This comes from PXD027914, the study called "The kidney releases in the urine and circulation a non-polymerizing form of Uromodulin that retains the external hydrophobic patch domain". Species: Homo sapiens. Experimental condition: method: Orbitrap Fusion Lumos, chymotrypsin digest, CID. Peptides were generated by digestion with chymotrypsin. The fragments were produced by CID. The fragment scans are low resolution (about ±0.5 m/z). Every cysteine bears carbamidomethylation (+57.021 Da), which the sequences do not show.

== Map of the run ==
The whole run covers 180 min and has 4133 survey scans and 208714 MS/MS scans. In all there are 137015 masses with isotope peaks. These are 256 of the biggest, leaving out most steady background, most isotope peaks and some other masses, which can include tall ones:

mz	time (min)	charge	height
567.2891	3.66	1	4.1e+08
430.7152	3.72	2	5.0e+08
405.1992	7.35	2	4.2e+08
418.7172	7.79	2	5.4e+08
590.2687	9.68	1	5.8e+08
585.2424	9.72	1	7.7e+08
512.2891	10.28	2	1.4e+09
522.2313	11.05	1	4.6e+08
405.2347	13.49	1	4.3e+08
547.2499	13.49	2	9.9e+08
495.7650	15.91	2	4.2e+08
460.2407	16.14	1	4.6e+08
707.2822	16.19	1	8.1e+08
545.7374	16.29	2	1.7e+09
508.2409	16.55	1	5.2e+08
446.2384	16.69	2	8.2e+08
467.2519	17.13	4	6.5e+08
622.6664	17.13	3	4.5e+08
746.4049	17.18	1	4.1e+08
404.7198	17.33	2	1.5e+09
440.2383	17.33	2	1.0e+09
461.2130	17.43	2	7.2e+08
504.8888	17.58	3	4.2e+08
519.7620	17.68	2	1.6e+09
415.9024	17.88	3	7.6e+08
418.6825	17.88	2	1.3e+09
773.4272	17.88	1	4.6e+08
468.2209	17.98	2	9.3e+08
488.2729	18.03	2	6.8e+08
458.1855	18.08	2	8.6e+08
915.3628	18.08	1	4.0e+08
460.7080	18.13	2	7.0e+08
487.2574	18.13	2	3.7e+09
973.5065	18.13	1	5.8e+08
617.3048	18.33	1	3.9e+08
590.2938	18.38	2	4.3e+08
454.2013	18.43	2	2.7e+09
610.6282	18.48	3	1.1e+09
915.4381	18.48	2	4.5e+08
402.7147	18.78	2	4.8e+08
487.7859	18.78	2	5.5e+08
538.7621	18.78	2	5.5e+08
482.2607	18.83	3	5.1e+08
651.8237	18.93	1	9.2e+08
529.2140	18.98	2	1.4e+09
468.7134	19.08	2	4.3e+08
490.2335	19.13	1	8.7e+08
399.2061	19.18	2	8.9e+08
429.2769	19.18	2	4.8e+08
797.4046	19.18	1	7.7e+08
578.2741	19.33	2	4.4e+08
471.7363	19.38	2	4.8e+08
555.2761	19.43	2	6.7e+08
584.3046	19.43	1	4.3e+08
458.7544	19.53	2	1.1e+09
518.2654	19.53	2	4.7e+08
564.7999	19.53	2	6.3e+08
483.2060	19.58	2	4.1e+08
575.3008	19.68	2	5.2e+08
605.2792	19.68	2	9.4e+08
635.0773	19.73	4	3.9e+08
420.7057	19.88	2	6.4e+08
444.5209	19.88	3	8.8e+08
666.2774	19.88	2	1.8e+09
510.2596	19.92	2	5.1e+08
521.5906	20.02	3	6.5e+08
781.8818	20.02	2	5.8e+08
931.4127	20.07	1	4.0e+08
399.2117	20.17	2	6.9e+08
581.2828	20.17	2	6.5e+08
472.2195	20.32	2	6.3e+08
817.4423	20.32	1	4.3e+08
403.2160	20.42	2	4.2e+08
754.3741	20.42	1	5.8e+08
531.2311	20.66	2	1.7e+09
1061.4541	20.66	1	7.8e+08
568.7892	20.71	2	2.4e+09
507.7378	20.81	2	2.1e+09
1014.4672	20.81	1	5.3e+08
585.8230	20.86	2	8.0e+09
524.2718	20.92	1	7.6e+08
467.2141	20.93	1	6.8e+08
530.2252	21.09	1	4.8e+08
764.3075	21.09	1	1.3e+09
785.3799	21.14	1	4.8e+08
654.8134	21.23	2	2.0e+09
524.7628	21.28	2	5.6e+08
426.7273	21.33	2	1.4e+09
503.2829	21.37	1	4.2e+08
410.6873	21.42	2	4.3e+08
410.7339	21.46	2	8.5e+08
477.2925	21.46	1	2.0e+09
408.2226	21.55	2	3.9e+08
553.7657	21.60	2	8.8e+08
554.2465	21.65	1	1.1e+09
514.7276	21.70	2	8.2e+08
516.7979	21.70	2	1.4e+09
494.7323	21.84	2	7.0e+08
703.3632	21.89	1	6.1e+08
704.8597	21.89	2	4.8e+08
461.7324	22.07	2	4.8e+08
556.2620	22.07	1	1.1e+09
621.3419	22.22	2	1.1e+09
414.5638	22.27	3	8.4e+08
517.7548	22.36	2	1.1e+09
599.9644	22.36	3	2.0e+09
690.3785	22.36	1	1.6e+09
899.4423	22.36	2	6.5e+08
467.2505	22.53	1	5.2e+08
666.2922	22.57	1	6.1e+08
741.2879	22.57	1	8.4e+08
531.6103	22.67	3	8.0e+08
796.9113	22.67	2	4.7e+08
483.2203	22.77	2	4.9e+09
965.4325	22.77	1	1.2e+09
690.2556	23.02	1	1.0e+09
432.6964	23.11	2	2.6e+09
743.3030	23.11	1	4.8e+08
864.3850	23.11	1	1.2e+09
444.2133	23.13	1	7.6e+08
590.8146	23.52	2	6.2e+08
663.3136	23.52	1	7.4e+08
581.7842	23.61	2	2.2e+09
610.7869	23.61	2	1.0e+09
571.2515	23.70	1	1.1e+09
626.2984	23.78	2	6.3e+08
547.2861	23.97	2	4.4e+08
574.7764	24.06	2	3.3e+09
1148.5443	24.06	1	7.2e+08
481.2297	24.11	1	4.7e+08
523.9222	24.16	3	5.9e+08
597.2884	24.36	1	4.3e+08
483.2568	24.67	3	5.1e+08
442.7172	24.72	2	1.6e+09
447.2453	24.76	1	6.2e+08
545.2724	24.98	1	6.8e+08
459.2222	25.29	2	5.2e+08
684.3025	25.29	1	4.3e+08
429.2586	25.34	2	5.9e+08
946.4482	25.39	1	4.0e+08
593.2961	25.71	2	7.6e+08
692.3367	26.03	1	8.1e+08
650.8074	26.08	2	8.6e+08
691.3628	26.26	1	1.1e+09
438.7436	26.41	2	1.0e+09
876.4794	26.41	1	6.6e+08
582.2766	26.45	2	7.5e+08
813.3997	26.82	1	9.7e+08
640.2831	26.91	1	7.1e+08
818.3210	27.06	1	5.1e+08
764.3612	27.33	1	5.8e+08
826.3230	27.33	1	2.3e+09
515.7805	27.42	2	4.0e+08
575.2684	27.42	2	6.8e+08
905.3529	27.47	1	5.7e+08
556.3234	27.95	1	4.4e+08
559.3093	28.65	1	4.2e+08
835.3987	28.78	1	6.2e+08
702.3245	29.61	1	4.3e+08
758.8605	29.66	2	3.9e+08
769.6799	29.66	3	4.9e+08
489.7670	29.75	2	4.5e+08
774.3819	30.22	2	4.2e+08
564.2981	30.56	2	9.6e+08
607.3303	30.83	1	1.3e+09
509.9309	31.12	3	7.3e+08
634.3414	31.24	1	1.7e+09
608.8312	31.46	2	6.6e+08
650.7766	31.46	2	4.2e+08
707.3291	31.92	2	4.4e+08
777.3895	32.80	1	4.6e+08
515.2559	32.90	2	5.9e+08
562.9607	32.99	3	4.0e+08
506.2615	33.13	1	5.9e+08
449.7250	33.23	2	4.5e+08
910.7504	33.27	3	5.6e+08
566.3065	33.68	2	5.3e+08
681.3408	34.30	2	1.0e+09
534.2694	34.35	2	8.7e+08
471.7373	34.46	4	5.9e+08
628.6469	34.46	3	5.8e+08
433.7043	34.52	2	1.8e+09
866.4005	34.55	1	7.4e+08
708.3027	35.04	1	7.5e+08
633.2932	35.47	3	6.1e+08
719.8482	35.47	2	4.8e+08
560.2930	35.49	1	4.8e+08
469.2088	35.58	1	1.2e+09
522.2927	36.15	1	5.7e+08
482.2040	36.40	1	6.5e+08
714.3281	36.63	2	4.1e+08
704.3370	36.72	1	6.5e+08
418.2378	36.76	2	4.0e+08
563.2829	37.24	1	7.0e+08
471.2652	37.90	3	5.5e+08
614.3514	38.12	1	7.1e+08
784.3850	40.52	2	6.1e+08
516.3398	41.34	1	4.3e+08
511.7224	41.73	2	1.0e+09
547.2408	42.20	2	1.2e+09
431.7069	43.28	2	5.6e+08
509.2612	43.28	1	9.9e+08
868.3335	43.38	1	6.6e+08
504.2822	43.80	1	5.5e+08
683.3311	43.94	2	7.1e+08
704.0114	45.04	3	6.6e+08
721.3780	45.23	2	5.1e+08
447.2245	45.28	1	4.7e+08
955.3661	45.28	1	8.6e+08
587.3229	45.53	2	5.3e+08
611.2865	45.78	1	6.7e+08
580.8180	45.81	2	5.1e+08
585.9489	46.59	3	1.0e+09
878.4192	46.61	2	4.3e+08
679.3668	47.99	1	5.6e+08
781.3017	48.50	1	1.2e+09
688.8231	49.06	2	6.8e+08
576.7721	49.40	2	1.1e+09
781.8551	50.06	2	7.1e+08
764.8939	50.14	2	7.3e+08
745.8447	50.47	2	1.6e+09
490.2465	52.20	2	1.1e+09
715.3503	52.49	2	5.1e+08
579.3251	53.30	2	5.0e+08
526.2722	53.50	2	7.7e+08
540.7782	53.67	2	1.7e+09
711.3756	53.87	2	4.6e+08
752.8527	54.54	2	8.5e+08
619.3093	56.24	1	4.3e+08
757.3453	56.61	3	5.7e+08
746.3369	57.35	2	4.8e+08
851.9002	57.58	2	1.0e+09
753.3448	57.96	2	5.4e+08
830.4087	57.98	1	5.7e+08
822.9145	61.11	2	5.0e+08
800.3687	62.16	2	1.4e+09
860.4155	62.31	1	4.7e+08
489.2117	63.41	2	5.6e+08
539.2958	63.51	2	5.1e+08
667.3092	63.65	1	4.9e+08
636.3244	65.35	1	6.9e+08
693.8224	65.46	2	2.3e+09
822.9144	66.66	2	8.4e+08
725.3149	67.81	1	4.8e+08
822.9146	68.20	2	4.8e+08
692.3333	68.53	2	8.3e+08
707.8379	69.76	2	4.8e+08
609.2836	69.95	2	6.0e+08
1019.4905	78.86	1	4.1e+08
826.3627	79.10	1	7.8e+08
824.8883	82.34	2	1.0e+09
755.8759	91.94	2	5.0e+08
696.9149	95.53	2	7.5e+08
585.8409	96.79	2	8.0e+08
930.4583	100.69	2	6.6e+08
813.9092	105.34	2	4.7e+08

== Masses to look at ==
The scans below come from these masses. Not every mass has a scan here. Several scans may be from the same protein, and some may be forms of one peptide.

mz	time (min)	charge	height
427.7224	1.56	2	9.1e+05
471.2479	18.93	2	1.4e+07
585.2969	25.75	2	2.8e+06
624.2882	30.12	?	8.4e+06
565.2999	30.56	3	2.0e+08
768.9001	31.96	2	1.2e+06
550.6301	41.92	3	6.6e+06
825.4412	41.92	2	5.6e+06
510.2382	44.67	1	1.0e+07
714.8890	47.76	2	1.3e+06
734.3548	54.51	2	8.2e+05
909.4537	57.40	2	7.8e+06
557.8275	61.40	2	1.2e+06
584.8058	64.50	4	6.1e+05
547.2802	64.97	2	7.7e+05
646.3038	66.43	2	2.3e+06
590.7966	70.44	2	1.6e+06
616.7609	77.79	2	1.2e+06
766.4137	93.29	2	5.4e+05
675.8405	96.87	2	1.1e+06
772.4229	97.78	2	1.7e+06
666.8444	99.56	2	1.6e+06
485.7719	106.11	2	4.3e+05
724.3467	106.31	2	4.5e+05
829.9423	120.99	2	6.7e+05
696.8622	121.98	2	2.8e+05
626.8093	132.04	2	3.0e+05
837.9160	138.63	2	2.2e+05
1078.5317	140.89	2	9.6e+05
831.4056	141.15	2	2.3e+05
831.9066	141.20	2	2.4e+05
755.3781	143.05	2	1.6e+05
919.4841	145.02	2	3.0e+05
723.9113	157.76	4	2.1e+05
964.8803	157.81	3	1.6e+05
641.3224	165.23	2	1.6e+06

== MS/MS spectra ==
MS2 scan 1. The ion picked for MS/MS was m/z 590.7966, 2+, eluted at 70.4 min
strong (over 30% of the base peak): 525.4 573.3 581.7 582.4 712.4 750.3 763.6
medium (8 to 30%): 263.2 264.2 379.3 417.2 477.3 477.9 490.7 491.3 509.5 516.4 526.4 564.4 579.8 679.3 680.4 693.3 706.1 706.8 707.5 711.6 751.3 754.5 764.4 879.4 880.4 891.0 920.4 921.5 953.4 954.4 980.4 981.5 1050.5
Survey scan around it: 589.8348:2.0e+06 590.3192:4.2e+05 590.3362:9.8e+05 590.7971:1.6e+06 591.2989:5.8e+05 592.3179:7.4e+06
Suggested sequence: SLTEADFREL (0.99)
Source protein: Vacuolar protein sorting-associated protein 4B (VPS4B, O75351)
Peak annotations: 417.2: y3 | 490.7: y8^2 | 525.4: b9^2 | 564.4: y4 | 581.7: precursor-18^2 | 679.3: y5 | 680.4: y5 iso1 | 750.3: y6 | 751.3: y6 iso1 | 879.4: y7 | 920.4: b8 | 980.4: y8

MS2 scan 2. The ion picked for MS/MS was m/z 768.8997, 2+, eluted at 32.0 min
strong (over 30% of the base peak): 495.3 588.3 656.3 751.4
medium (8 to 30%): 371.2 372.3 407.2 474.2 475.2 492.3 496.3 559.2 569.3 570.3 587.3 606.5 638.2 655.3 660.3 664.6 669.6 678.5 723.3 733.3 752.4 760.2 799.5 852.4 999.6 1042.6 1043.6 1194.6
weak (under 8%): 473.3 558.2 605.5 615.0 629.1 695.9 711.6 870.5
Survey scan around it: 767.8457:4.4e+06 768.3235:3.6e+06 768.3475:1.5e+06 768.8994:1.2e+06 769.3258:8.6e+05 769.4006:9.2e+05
Suggested sequence: GAVEEAKKEGGTVVY (0.70)
Source protein: Alpha-aminoadipic semialdehyde dehydrogenase (ALDH7A1, P49419), if the peptide is right
Peak annotations: 407.2: b8^2 | 629.1: b13^2 | 655.3: y12^2 | 678.5: b14^2 | 695.9: y13-18^2 | 760.2: precursor-18^2 | 852.4: y8 | 999.6: b10

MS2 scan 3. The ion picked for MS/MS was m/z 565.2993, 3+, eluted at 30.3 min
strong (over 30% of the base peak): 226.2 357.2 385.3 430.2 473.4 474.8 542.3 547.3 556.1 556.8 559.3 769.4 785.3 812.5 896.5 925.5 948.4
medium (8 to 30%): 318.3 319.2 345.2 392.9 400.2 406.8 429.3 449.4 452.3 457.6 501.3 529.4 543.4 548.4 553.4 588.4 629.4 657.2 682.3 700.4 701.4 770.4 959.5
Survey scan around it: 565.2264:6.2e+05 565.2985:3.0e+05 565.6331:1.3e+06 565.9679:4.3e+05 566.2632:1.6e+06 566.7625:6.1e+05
Suggested sequence: SRMIGGPILPSERSGH (0.55)
Source protein: Alpha-aminoadipic semialdehyde dehydrogenase (ALDH7A1, P49419), if the peptide is right
Peak annotations: 226.2: b2-18 | 357.2: b3-18 | 385.3: y7^2 | 406.8: b8^2 | 559.3: precursor-18^3 | 682.3: b7-17 | 769.4: y7 | 770.4: y7 iso1 | 812.5: b8 | 925.5: b9

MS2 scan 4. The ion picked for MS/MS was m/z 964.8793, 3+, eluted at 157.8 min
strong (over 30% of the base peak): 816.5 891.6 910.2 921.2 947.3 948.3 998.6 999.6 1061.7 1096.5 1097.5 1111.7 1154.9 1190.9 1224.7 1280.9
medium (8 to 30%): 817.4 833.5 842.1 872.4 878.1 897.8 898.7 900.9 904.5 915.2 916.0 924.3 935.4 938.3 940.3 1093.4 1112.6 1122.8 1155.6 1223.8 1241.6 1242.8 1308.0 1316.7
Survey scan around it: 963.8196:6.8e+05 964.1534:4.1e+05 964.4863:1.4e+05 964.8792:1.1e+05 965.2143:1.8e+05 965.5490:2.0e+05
Suggested sequence: SDVAGLEGAKEALKEAVILPIKFPHLF (0.60)
Source protein: Vacuolar protein sorting-associated protein 4B (VPS4B, O75351), if the peptide is right
Peak annotations: 872.4: b25^3 | 891.6: b18^2 | 897.8: y25^3 | 948.3: b19^2 | 998.6: y8 | 999.6: y8 iso1 | 1111.7: y9 | 1112.6: y9 iso1 | 1190.9: b23^2 | 1224.7: y10 | 1241.6: b13 | 1308.0: b25^2

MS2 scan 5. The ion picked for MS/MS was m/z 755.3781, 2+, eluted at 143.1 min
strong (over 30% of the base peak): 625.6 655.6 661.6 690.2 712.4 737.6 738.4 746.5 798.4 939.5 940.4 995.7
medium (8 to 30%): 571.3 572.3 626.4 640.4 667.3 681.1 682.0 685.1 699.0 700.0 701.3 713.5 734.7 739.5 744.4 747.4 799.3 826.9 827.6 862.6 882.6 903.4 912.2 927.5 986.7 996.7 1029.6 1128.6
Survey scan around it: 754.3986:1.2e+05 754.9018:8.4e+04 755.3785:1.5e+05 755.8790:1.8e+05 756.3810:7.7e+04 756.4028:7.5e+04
Suggested sequence: VASLAEPDFVVTDF (0.60)
Source protein: Ubiquitin-like modifier-activating enzyme 1 (UBA1, P22314), if the peptide is right
Peak annotations: 571.3: b6 | 746.5: precursor-18^2 | 939.5: y8 | 940.4: y8 iso1 | 1029.6: b10 | 1128.6: b11

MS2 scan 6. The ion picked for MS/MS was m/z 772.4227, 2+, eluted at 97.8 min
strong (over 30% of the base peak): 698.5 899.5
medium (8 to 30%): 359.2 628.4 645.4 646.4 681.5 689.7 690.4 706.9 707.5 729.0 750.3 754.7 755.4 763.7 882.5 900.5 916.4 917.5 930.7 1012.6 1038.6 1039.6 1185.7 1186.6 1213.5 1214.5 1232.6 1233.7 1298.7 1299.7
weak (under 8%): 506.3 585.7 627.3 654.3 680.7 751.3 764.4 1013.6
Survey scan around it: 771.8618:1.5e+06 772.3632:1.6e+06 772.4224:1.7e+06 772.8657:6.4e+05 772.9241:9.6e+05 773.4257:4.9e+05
Suggested sequence: TPIGYIPKEDALNL (0.90)
Source protein: Phosphoenolpyruvate carboxykinase, cytosolic [GTP] (PCK1, P35558)
Peak annotations: 359.2: y3 | 627.3: b6-18 | 628.4: b6-17 | 645.4: b6 | 646.4: b6 iso1 | 706.9: b13^2 | 763.7: precursor-18^2 | 882.5: y8-17 | 899.5: y8 | 900.5: y8 iso1 | 1012.6: y9 | 1013.6: y9 iso1 | 1185.7: b11 | 1232.6: y11 | 1233.7: y11 iso1 | 1298.7: b12 | 1299.7: b12 iso1

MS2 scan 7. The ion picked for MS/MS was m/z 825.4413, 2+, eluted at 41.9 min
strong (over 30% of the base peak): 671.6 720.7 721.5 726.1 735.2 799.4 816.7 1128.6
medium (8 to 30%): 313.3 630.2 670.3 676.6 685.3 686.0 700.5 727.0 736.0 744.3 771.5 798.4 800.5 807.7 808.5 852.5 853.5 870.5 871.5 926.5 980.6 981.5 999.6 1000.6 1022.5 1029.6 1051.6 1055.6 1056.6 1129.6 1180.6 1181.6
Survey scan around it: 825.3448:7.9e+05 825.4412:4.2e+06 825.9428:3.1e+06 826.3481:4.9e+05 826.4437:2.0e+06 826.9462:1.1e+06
Suggested sequence: LGAVEEAKKEGGTVVY (0.99)
Source protein: Alpha-aminoadipic semialdehyde dehydrogenase (ALDH7A1, P49419)
Peak annotations: 313.3: a4 | 670.3: b7 | 685.3: b14^2 | 735.2: b15^2 | 798.4: b8 | 816.7: precursor-18^2 | 852.5: y8 | 853.5: y8 iso1 | 926.5: b9 | 980.6: y9 | 1051.6: y10 | 1055.6: b10 | 1056.6: b10 iso1 | 1180.6: y11 | 1181.6: y11 iso1

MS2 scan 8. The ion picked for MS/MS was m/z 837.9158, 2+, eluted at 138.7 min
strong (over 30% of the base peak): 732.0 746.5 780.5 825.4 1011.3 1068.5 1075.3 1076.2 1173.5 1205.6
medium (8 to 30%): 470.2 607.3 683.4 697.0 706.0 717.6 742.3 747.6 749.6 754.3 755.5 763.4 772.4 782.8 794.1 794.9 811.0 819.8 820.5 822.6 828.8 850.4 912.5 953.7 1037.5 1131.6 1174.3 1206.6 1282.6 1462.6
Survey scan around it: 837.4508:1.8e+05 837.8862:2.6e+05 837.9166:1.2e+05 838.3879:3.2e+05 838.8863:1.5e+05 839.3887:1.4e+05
Suggested sequence: EGIDEPLASGVTITSW (0.90)
Source protein: Phosphoenolpyruvate carboxykinase, cytosolic [GTP] (PCK1, P35558)
Peak annotations: 607.3: y5 | 754.3: b7 | 763.4: y7 | 825.4: b8 | 828.8: precursor-18^2 | 850.4: y8 | 912.5: b9 | 1068.5: b11 | 1131.6: y11 | 1282.6: b13

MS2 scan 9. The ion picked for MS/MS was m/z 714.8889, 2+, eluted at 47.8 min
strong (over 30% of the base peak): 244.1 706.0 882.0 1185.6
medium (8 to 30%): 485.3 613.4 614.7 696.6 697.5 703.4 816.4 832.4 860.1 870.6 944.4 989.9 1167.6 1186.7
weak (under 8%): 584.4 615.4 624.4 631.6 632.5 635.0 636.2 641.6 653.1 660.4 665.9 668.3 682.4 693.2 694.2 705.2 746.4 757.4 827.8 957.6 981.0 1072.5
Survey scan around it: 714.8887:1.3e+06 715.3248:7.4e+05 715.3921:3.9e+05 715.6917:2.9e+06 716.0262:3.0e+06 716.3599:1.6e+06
Suggested sequence: SAKVVQGSLDSLPQ (0.99)
Source protein: Phosphoenolpyruvate carboxykinase, cytosolic [GTP] (PCK1, P35558)
Peak annotations: 244.1: y2 | 485.3: b5 | 613.4: b6 | 706.0: precursor-18^2 | 757.4: b8 | 816.4: y8 | 870.6: b9 | 944.4: y9 | 957.6: a10 | 1072.5: b11 | 1167.6: b12-18 | 1185.6: b12 | 1186.7: b12 iso1

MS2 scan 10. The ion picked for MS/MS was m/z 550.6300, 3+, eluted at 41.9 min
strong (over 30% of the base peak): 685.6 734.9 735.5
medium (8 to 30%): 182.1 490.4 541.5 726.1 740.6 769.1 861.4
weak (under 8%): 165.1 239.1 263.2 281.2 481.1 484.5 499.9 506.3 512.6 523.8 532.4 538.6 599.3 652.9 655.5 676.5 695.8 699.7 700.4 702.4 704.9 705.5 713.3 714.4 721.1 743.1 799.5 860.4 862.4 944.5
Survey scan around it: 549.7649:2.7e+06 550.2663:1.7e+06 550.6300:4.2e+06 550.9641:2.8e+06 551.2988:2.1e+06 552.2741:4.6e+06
Suggested sequence: LGAVEEAKKEGGTVVY (0.99)
Source protein: Alpha-aminoadipic semialdehyde dehydrogenase (ALDH7A1, P49419)
Peak annotations: 182.1: y1 | 263.2: y2-18 | 281.2: y2 | 490.4: b15^3 or y9^2 | 599.3: b6 | 655.5: y12^2 | 685.6: b14^2 | 704.9: y13^2 | 726.1: b15-18^2 | 734.9: b15^2 | 740.6: y14^2 | 769.1: y15^2

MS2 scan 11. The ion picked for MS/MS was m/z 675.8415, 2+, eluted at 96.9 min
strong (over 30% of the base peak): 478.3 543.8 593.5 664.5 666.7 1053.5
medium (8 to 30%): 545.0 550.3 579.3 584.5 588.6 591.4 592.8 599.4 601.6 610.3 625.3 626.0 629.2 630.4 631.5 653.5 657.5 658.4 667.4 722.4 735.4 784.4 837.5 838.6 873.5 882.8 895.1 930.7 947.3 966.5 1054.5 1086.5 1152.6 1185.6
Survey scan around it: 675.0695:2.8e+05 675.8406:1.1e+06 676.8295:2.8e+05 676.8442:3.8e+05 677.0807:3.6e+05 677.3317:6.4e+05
Suggested sequence: TPVSEDMLGRVF (0.99)
Source protein: V-type proton ATPase subunit B, kidney isoform (ATP6V1B1, P15313) (or a close relative)
Peak annotations: 478.3: y4 | 543.8: b10^2 | 591.4: y5 | 593.5: b11^2 | 629.2: b6 | 666.7: precursor-18^2 | 722.4: y6 | 837.5: y7 | 838.6: y7 iso1 | 873.5: b8 | 966.5: y8 | 1053.5: y9 | 1054.5: y9 iso1 | 1086.5: b10 | 1152.6: y10 | 1185.6: b11

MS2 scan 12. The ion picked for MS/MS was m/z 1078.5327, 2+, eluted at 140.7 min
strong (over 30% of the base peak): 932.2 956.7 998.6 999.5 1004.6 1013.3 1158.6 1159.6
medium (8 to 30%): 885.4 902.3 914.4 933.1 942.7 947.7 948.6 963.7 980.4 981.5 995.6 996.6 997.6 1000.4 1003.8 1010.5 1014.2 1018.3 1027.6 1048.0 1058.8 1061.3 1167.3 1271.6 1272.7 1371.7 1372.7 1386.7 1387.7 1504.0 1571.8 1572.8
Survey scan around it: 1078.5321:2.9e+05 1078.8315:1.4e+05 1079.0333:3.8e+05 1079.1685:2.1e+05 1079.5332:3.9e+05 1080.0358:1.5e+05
Suggested sequence: LEDQVNADLPCEIEREIL (0.90)
Source protein: Phosphoenolpyruvate carboxykinase, cytosolic [GTP] (PCK1, P35558)
Peak annotations: 885.4: b8 | 980.4: b9-18 | 981.5: b9-17 | 998.6: b9 | 999.5: b9 iso1 | 1158.6: y9 | 1159.6: y9 iso1 | 1271.6: y10 | 1272.7: y10 iso1 | 1386.7: y11 | 1387.7: y11 iso1 | 1571.8: y13 | 1572.8: y13 iso1

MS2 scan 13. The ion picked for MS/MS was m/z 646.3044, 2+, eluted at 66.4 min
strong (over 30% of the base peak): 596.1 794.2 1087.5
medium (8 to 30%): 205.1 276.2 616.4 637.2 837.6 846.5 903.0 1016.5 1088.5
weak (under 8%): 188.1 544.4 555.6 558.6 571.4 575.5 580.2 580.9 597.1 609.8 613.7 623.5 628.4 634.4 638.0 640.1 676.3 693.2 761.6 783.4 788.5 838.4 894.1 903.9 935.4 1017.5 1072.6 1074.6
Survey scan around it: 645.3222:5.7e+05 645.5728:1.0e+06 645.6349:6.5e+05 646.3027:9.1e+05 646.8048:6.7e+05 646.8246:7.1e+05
Suggested sequence: KVECVGDDIAW (0.99)
Source protein: Phosphoenolpyruvate carboxykinase, cytosolic [GTP] (PCK1, P35558) (or a close relative)
Peak annotations: 188.1: y1-17 | 205.1: y1 | 276.2: y2 | 616.4: b5 | 637.2: precursor-18^2 | 676.3: y6 | 788.5: b7 | 935.4: y8 | 1016.5: b9 | 1017.5: b9 iso1 | 1087.5: b10 | 1088.5: b10 iso1

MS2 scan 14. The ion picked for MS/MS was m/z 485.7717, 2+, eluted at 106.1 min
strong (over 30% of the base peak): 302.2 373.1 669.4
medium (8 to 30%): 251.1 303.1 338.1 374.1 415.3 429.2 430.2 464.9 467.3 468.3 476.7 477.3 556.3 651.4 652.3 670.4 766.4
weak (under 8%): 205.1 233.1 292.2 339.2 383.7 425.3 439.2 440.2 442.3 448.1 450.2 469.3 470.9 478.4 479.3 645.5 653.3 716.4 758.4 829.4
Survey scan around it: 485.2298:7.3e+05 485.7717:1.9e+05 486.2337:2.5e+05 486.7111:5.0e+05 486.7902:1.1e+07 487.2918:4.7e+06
Suggested sequence: VLGATNIPW (0.75) / LVSQQLPW (0.15) / VLAASNLPW (0.10)
More than one sequence is compatible with the scan.
Source protein: Vacuolar protein sorting-associated protein 4B (VPS4B, O75351) (or a close relative), if the peptide is right
Peak annotations (best match): 205.1: y1 | 302.2: y2 | 415.3: y3 | 442.3: b5 | 476.7: precursor-18^2 | 556.3: b6 | 651.4: b7-18 | 652.3: b7-17 | 653.3: b7-17 iso1 | 669.4: b7 | 670.4: b7 iso1 | 758.4: y7 | 766.4: b8

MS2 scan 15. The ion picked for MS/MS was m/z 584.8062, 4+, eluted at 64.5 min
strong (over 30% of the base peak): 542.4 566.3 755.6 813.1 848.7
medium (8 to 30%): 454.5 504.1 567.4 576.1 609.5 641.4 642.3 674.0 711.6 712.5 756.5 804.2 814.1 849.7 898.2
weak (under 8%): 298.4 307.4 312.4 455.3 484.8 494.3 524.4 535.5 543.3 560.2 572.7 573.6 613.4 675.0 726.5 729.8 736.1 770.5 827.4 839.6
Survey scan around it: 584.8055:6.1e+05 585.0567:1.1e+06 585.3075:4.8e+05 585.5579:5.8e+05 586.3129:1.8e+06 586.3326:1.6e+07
Suggested sequence: VRQASVADYEETVKKAREAW (0.90)
Source protein: Alpha-aminoadipic semialdehyde dehydrogenase (ALDH7A1, P49419)
Peak annotations: 504.1: y12^3 | 524.4: b5-18 | 542.4: b5 | 566.3: y14^3 | 609.5: y10^2 | 613.4: a6 | 641.4: b6 | 642.3: b6 iso1 | 674.0: y11^2 | 711.6: b19^3 | 712.5: b7 | 755.6: y12^2 | 804.2: y13-18^2 | 813.1: y13^2 | 827.4: b8 | 848.7: y14^2 | 898.2: y15^2

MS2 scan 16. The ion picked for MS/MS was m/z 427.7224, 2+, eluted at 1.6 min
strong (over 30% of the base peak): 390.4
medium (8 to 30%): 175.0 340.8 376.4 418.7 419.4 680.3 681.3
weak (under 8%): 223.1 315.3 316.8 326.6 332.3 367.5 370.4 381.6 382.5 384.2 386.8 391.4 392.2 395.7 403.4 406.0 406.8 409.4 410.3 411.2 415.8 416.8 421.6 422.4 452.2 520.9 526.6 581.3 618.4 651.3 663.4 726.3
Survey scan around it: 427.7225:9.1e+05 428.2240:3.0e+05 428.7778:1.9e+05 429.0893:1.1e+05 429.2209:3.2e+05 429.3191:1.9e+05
Suggested sequence: no reliable match

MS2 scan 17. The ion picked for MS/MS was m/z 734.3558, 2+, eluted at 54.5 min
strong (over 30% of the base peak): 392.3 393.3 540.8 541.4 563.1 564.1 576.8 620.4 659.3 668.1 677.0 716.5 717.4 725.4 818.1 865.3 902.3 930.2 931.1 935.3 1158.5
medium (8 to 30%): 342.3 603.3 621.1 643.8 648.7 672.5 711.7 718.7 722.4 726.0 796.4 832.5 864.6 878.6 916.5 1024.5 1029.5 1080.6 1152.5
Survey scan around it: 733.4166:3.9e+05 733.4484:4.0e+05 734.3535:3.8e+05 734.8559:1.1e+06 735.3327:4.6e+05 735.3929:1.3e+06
Suggested sequence: WEKEVEDIEKY (0.99)
Source protein: Phosphoenolpyruvate carboxykinase, cytosolic [GTP] (PCK1, P35558)
Peak annotations: 576.8: y9^2 | 643.8: b10^2 | 672.5: b5 | 725.4: precursor-18^2 | 796.4: y6 | 878.6: y7-17 | 916.5: b7 | 1024.5: y8 | 1029.5: b8 | 1152.5: y9 | 1158.5: b9

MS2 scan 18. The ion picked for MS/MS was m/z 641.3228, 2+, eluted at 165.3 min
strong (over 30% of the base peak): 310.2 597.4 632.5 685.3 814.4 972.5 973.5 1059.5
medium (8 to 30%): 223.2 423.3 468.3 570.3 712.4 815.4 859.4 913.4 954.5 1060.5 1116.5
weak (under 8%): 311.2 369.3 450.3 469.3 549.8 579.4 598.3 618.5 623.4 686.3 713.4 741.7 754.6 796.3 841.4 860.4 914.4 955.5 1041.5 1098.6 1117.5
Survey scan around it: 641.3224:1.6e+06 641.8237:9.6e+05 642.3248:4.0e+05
Suggested sequence: TGPLVEDFLSGF (0.99)
Source protein: Ubiquitin-like modifier-activating enzyme 1 (UBA1, P22314)
Peak annotations: 223.2: y2 | 310.2: y3 | 369.3: b4 | 423.3: y4 | 450.3: b5-18 | 468.3: b5 | 469.3: b5 iso1 | 570.3: y5 | 579.4: b6-18 | 597.4: b6 | 598.3: b6 iso1 | 632.5: precursor-18^2 | 685.3: y6 | 686.3: y6 iso1 | 712.4: b7 | 713.4: b7 iso1 | 796.3: y7-18 | 814.4: y7 | 815.4: y7 iso1 | 841.4: b8-18 | 859.4: b8 | 860.4: b8 iso1 | 913.4: y8 | 914.4: y8 iso1 | 954.5: b9-18 | 955.5: b9-18 iso1 | 972.5: b9 | 973.5: b9 iso1 | 1041.5: b10-18 | 1059.5: b10 | 1060.5: b10 iso1 | 1098.6: b11-18 | 1116.5: b11 | 1117.5: b11 iso1

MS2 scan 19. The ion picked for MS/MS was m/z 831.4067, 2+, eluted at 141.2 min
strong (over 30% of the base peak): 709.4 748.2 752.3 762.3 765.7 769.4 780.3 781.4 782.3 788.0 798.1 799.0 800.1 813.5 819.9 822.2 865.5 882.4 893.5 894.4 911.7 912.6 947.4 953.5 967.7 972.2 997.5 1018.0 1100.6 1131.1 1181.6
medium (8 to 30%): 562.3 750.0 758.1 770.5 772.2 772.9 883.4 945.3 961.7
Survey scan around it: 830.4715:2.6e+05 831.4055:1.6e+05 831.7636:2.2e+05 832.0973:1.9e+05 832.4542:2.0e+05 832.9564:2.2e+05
Suggested sequence: ELGGNNAIIAFEDADL (0.90)
Source protein: Alpha-aminoadipic semialdehyde dehydrogenase (ALDH7A1, P49419)
Peak annotations: 562.3: y5 | 709.4: y6 | 769.4: b8 | 770.5: b8 iso1 | 780.3: y7 | 781.4: y7 iso1 | 822.2: precursor-18^2 | 882.4: b9 | 883.4: b9 iso1 | 893.5: y8 | 894.4: y8 iso1 | 953.5: b10 | 1100.6: b11

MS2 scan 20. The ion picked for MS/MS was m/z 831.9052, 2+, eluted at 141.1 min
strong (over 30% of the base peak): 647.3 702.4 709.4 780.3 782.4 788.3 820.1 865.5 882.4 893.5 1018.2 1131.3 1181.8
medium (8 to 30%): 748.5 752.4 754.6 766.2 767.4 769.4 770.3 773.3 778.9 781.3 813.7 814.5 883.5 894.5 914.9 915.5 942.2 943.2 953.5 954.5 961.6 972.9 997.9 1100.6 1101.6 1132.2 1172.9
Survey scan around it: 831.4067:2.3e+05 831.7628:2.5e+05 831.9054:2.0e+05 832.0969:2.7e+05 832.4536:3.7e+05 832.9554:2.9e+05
Suggested sequence: ELGGNNAIIAFEDADL as its M+1 isotope (0.75) / ELGGNN[Deamidated]AIIAFEDADL (0.05)
Either deamidation, or the instrument picked a heavier isotope.
Source protein: Alpha-aminoadipic semialdehyde dehydrogenase (ALDH7A1, P49419)
Peak annotations (best match): 709.4: y6 | 752.4: b8-17 | 769.4: b8 | 780.3: y7 | 781.3: y7 iso1 | 865.5: b9-17 | 882.4: b9 | 883.5: b9 iso1 | 893.5: y8 | 894.5: y8 iso1 | 953.5: b10 | 954.5: b10 iso1 | 1100.6: b11

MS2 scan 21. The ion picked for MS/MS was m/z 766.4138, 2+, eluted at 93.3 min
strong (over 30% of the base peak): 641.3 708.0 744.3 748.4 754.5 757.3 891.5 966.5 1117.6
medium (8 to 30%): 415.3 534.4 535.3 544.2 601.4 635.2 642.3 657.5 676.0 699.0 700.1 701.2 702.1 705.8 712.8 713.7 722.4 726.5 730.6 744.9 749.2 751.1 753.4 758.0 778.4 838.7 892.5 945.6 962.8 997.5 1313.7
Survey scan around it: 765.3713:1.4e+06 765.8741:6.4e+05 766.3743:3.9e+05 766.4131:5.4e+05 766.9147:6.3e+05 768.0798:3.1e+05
Suggested sequence: GCLVKGYLPEPVTV (0.99)
Peak annotations: 415.3: y4 | 544.2: y5 | 601.4: y11^2 | 641.3: y6 | 642.3: y6 iso1 | 657.5: b12^2 | 708.0: b13^2 | 754.5: y7 | 757.3: precursor-18^2 | 778.4: b7 | 891.5: b8 | 892.5: b8 iso1 | 1117.6: b10 | 1313.7: b12

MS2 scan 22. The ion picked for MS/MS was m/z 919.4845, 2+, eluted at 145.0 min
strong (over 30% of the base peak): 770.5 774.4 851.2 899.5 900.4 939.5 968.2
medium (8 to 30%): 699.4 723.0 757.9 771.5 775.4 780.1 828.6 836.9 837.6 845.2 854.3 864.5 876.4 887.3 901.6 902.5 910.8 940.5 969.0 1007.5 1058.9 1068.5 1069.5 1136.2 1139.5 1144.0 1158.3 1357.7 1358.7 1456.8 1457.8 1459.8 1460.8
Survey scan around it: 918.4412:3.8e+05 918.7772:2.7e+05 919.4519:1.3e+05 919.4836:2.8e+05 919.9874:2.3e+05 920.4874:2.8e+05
Suggested sequence: KSLVASLAEPDFVVTDF (0.90)
Source protein: Ubiquitin-like modifier-activating enzyme 1 (UBA1, P22314)
Peak annotations: 699.4: b7 | 770.5: b8 | 771.5: b8 iso1 | 836.9: b16^2 | 899.5: b9 | 900.4: b9 iso1 | 939.5: y8 | 940.5: y8 iso1 | 1068.5: y9 | 1069.5: y9 iso1 | 1139.5: y10 | 1357.7: b13 | 1456.8: b14 | 1457.8: b14 iso1

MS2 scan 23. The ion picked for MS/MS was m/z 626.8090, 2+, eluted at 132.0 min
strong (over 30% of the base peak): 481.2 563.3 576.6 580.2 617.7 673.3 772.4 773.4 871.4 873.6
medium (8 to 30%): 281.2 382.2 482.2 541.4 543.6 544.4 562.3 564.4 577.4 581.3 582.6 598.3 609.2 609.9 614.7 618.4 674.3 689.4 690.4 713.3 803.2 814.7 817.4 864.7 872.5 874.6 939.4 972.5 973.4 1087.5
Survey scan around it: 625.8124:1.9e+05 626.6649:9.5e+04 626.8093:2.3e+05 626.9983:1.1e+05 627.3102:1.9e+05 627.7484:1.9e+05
Against scan 22, the neutral mass is about 585.35 Da lighter. The peaks in common include that scan's y8. Moved by the same mass: that scan's b13 to 772.4 (b7 here), b14 to 871.4 (b8 here).
Suggested sequence: LAEPDFVVTDF (0.99)
Source protein: Ubiquitin-like modifier-activating enzyme 1 (UBA1, P22314)
Peak annotations: 281.2: y2 | 382.2: y3 | 481.2: y4 | 482.2: y4 iso1 | 580.2: y5 | 581.3: y5 iso1 | 617.7: precursor-18^2 | 673.3: b6 | 674.3: b6 iso1 | 772.4: b7 | 773.4: b7 iso1 | 871.4: b8 | 872.5: b8 iso1 | 939.4: y8 | 972.5: b9 | 973.4: b9 iso1 | 1087.5: b10

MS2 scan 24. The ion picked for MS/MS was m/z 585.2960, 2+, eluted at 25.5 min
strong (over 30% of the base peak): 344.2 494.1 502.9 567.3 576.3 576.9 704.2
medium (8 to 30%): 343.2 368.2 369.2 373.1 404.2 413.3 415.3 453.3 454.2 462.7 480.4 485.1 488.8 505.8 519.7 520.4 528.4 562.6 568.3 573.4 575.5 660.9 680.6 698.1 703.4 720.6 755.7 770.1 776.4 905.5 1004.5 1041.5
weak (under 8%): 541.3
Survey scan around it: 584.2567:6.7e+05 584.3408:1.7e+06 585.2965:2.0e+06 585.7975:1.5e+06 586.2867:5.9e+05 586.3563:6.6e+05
Suggested sequence: KFKNEEEVF (0.85)
Source protein: Alpha-aminoadipic semialdehyde dehydrogenase (ALDH7A1, P49419)
Peak annotations: 404.2: b3 | 502.9: b8^2 | 576.3: precursor-18^2 | 776.4: b6 | 905.5: b7 | 1004.5: b8 | 1041.5: y8

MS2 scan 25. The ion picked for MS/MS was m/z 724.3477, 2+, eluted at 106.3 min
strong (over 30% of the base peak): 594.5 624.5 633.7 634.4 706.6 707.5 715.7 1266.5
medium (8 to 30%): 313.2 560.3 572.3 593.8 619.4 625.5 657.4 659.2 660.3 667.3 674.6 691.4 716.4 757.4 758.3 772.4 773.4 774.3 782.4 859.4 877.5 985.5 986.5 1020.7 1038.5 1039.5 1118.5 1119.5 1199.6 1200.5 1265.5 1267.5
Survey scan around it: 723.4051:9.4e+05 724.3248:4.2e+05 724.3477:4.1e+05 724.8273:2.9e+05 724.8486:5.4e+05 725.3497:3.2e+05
Suggested sequence: TFDVNNPLHLDY (0.99)
Source protein: Ubiquitin-like modifier-activating enzyme 1 (UBA1, P22314)
Peak annotations: 560.3: b5-17 | 633.7: b11^2 | 691.4: b6 | 715.7: precursor-18^2 | 757.4: y6 | 985.5: y8 | 986.5: y8 iso1 | 1038.5: b9 | 1199.6: y10 | 1266.5: b11 | 1267.5: b11 iso1

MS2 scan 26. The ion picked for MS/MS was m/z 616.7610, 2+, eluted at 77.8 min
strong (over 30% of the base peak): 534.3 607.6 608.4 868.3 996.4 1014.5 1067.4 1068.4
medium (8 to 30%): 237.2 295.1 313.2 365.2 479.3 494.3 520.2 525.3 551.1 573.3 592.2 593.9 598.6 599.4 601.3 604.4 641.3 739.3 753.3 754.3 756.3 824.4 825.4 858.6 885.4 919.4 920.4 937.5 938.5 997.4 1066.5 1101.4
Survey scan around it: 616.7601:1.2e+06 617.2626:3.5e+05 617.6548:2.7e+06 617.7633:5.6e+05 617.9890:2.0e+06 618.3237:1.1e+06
Suggested sequence: MSEEDFEKAF (0.99)
Source protein: Phosphoenolpyruvate carboxykinase, cytosolic [GTP] (PCK1, P35558)
Peak annotations: 237.2: y2 | 365.2: y3 | 494.3: y4 | 534.3: b9^2 | 551.1: y9^2 | 592.2: b5 | 607.6: precursor-18^2 | 641.3: y5 | 739.3: b6 or y6-17 | 756.3: y6 | 868.3: b7 | 885.4: y7 | 996.4: b8 | 1014.5: y8 | 1067.4: b9 | 1068.4: b9 iso1 | 1101.4: y9

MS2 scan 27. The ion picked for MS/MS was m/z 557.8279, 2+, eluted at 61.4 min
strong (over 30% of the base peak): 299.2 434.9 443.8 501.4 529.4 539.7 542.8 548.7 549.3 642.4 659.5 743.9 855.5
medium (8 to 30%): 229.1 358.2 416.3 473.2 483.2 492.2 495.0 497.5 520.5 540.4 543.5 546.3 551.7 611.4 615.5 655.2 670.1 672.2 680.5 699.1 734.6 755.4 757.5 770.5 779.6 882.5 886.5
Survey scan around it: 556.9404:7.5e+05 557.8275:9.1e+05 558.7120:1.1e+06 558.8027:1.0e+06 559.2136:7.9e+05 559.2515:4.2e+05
Suggested sequence: LDEDLIRKL (0.99)
Source protein: Ubiquitin-like modifier-activating enzyme 1 (UBA1, P22314)
Peak annotations: 229.1: b2 | 358.2: b3 | 416.3: y3 | 443.8: y7^2 | 473.2: b4 | 501.4: y8^2 | 529.4: y4 | 548.7: precursor-18^2 | 642.4: y5 | 757.5: y6 | 855.5: b7 | 886.5: y7

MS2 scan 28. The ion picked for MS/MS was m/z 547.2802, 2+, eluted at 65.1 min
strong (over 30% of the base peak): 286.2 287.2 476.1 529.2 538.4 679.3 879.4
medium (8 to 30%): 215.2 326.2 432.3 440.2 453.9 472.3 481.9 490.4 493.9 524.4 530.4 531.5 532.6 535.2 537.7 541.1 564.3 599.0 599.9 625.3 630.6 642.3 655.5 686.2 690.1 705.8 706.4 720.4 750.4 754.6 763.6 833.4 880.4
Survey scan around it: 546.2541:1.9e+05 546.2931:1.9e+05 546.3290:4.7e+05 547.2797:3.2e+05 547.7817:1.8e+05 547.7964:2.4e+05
Relative to scan 1, this peptide measures about 87.03 Da lighter. The peaks in common include scan 1's y4, y5, y6 and y7. Moved by the same mass: scan 1's b8 to 833.4 (b7 here).
Suggested sequence: LTEADFREL (0.99)
Source protein: Vacuolar protein sorting-associated protein 4B (VPS4B, O75351)
Peak annotations: 215.2: b2 | 326.2: b3-18 | 440.2: y7^2 | 481.9: b8^2 or y8-18^2 | 538.4: precursor-18^2 | 564.3: y4 | 679.3: y5 | 750.4: y6 | 833.4: b7 | 879.4: y7 | 880.4: y7 iso1

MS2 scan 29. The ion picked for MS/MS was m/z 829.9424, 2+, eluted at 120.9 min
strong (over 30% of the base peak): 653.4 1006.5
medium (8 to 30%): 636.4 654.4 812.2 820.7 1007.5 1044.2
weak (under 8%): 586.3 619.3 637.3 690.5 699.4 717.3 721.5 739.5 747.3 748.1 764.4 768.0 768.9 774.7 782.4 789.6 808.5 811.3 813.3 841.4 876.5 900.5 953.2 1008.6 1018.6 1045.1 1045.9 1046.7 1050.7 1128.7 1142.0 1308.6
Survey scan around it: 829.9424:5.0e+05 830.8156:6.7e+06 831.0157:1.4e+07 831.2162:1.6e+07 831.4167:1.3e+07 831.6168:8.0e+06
Suggested sequence: IVNVNIPTSGAEIGGAF (0.90)
Source protein: Alpha-aminoadipic semialdehyde dehydrogenase (ALDH7A1, P49419)
Peak annotations: 636.4: b6-17 | 637.3: b6-17 iso1 | 653.4: b6 | 654.4: b6 iso1 | 721.5: y8 | 808.5: y9 | 820.7: precursor-18^2 | 1006.5: y11 | 1007.5: y11 iso1 | 1308.6: b13

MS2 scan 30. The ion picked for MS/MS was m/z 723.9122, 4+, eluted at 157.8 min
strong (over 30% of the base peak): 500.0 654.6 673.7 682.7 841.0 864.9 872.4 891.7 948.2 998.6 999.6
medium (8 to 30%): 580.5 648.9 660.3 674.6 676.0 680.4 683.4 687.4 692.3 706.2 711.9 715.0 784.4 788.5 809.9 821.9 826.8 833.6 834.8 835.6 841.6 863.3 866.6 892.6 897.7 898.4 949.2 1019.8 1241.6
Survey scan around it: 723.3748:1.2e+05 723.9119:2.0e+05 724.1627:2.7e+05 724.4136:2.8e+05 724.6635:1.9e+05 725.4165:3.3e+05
Suggested sequence: SDVAGLEGAKEALKEAVILPIKFPHLF (0.90)
Source protein: Vacuolar protein sorting-associated protein 4B (VPS4B, O75351)
Peak annotations: 500.0: y8^2 | 660.3: y5 | 784.4: y21^3 | 788.5: y6 | 821.9: y22^3 | 826.8: y14^2 or b24^3 | 841.0: y23^3 | 864.9: y24^3 | 872.4: b25^3 | 891.7: b18^2 | 897.7: y25^3 | 948.2: b19^2 | 998.6: y8 | 999.6: y8 iso1 | 1241.6: b13

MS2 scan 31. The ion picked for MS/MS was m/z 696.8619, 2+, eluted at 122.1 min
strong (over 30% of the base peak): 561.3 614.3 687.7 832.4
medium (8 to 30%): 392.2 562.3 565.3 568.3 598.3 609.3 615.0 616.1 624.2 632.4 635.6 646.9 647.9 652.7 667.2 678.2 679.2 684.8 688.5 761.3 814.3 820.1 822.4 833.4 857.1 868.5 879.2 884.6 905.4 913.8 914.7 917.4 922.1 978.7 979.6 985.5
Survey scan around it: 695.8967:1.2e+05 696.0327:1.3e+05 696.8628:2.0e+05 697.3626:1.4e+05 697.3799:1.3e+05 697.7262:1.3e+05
Suggested sequence: AYVAAGDLAPINAF (0.90)
Source protein: Ubiquitin-like modifier-activating enzyme 1 (UBA1, P22314)
Peak annotations: 561.3: y5 | 562.3: y5 iso1 | 614.3: y6-18 | 632.4: y6 | 687.7: precursor-18^2 | 761.3: b8 | 814.3: b9-18 | 832.4: b9 | 833.4: b9 iso1 | 917.4: y9

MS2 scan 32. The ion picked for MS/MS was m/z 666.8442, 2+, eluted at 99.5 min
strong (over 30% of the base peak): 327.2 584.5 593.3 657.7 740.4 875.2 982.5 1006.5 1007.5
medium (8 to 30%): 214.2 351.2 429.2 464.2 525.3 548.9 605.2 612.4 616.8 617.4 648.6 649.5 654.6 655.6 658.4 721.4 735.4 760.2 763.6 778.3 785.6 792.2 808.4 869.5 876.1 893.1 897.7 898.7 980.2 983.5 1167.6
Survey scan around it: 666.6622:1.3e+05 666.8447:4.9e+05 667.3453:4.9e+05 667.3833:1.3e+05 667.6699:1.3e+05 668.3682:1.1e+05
Against scan 29, the neutral mass is about 326.20 Da lighter. The peaks in common include that scan's y8, y9 and y11. Moved by the same mass: scan 29's b6 to 327.2 (b3 here), b13 to 982.5 (b10 here).
Suggested sequence: VNIPTSGAEIGGAF (0.99)
Source protein: Alpha-aminoadipic semialdehyde dehydrogenase (ALDH7A1, P49419)
Peak annotations: 214.2: b2 | 327.2: b3 | 351.2: y4 | 464.2: y5 | 525.3: b5 | 593.3: y6 | 612.4: b6 | 657.7: precursor-18^2 | 721.4: y8 | 740.4: b8 | 808.4: y9 | 869.5: b9 | 982.5: b10 | 983.5: b10 iso1 | 1006.5: y11 | 1007.5: y11 iso1 | 1167.6: b13

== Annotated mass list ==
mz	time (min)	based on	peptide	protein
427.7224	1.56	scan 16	no label	-
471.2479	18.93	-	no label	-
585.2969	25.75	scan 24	KFKNEEEVF	ALDH7A1
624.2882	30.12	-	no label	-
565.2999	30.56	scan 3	SRMIGGPILPSERSGH (uncertain)	ALDH7A1, if the peptide is right
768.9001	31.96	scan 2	GAVEEAKKEGGTVVY (uncertain)	ALDH7A1, if the peptide is right
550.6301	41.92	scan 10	LGAVEEAKKEGGTVVY	ALDH7A1
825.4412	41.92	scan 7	LGAVEEAKKEGGTVVY	ALDH7A1
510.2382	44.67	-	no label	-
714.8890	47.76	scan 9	SAKVVQGSLDSLPQ	PCK1
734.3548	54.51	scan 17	WEKEVEDIEKY	PCK1
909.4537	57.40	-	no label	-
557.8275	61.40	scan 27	LDEDLIRKL	UBA1
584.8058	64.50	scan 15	VRQASVADYEETVKKAREAW	ALDH7A1
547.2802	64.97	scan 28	LTEADFREL	VPS4B
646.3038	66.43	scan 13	KVECVGDDIAW	PCK1 (or a close relative)
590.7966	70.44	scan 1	SLTEADFREL	VPS4B
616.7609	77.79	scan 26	MSEEDFEKAF	PCK1
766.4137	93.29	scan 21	GCLVKGYLPEPVTV	-
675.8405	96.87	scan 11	TPVSEDMLGRVF	ATP6V1B1 (or a close relative)
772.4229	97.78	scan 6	TPIGYIPKEDALNL	PCK1
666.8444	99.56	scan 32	VNIPTSGAEIGGAF	ALDH7A1
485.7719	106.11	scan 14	VLGATNIPW (uncertain)	VPS4B (or a close relative), if the peptide is right
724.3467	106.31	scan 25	TFDVNNPLHLDY	UBA1
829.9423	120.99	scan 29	IVNVNIPTSGAEIGGAF	ALDH7A1
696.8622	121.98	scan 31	AYVAAGDLAPINAF	UBA1
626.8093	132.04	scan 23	LAEPDFVVTDF	UBA1
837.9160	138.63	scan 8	EGIDEPLASGVTITSW	PCK1
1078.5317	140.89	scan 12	LEDQVNADLPCEIEREIL	PCK1
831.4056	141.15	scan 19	ELGGNNAIIAFEDADL	ALDH7A1
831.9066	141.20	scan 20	ELGGNNAIIAFEDADL as its M+1 isotope (uncertain)	ALDH7A1
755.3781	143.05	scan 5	VASLAEPDFVVTDF (uncertain)	UBA1, if the peptide is right
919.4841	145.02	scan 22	KSLVASLAEPDFVVTDF	UBA1
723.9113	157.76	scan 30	SDVAGLEGAKEALKEAVILPIKFPHLF	VPS4B
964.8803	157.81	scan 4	SDVAGLEGAKEALKEAVILPIKFPHLF (uncertain)	VPS4B, if the peptide is right
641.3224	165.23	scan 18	TGPLVEDFLSGF	UBA1

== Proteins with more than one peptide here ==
- Scans 1, 28 and 30: 3 peptides of Vacuolar protein sorting-associated protein 4B (VPS4B, O75351). These scans cover residues 134-160 and 320-329 of its 444 residues. Scans 4 and 14 may belong here too.
- Scans 6, 8, 9, 12, 13, 17 and 26: 7 peptides of Phosphoenolpyruvate carboxykinase, cytosolic [GTP] (PCK1, P35558). These scans cover residues 12-25, 117-126, 304-314, 371-386, 553-566 and 585-613 of its 622 residues. 1 of the peptides could also come from a close relative.
- Scans 7, 10, 15, 19, 20, 24, 29 and 32: 6 peptides of Alpha-aminoadipic semialdehyde dehydrogenase (ALDH7A1, P49419). These scans cover residues 80-99, 296-311, 382-397, 437-445 and 480-496 of its 539 residues. Scans 2 and 3 may belong here too.
- Scans 18, 22, 23, 25, 27 and 31: 6 peptides of Ubiquitin-like modifier-activating enzyme 1 (UBA1, P22314). These scans cover residues 148-159, 304-320, 378-400 and 753-764 of its 1058 residues. Scan 5 may belong here too.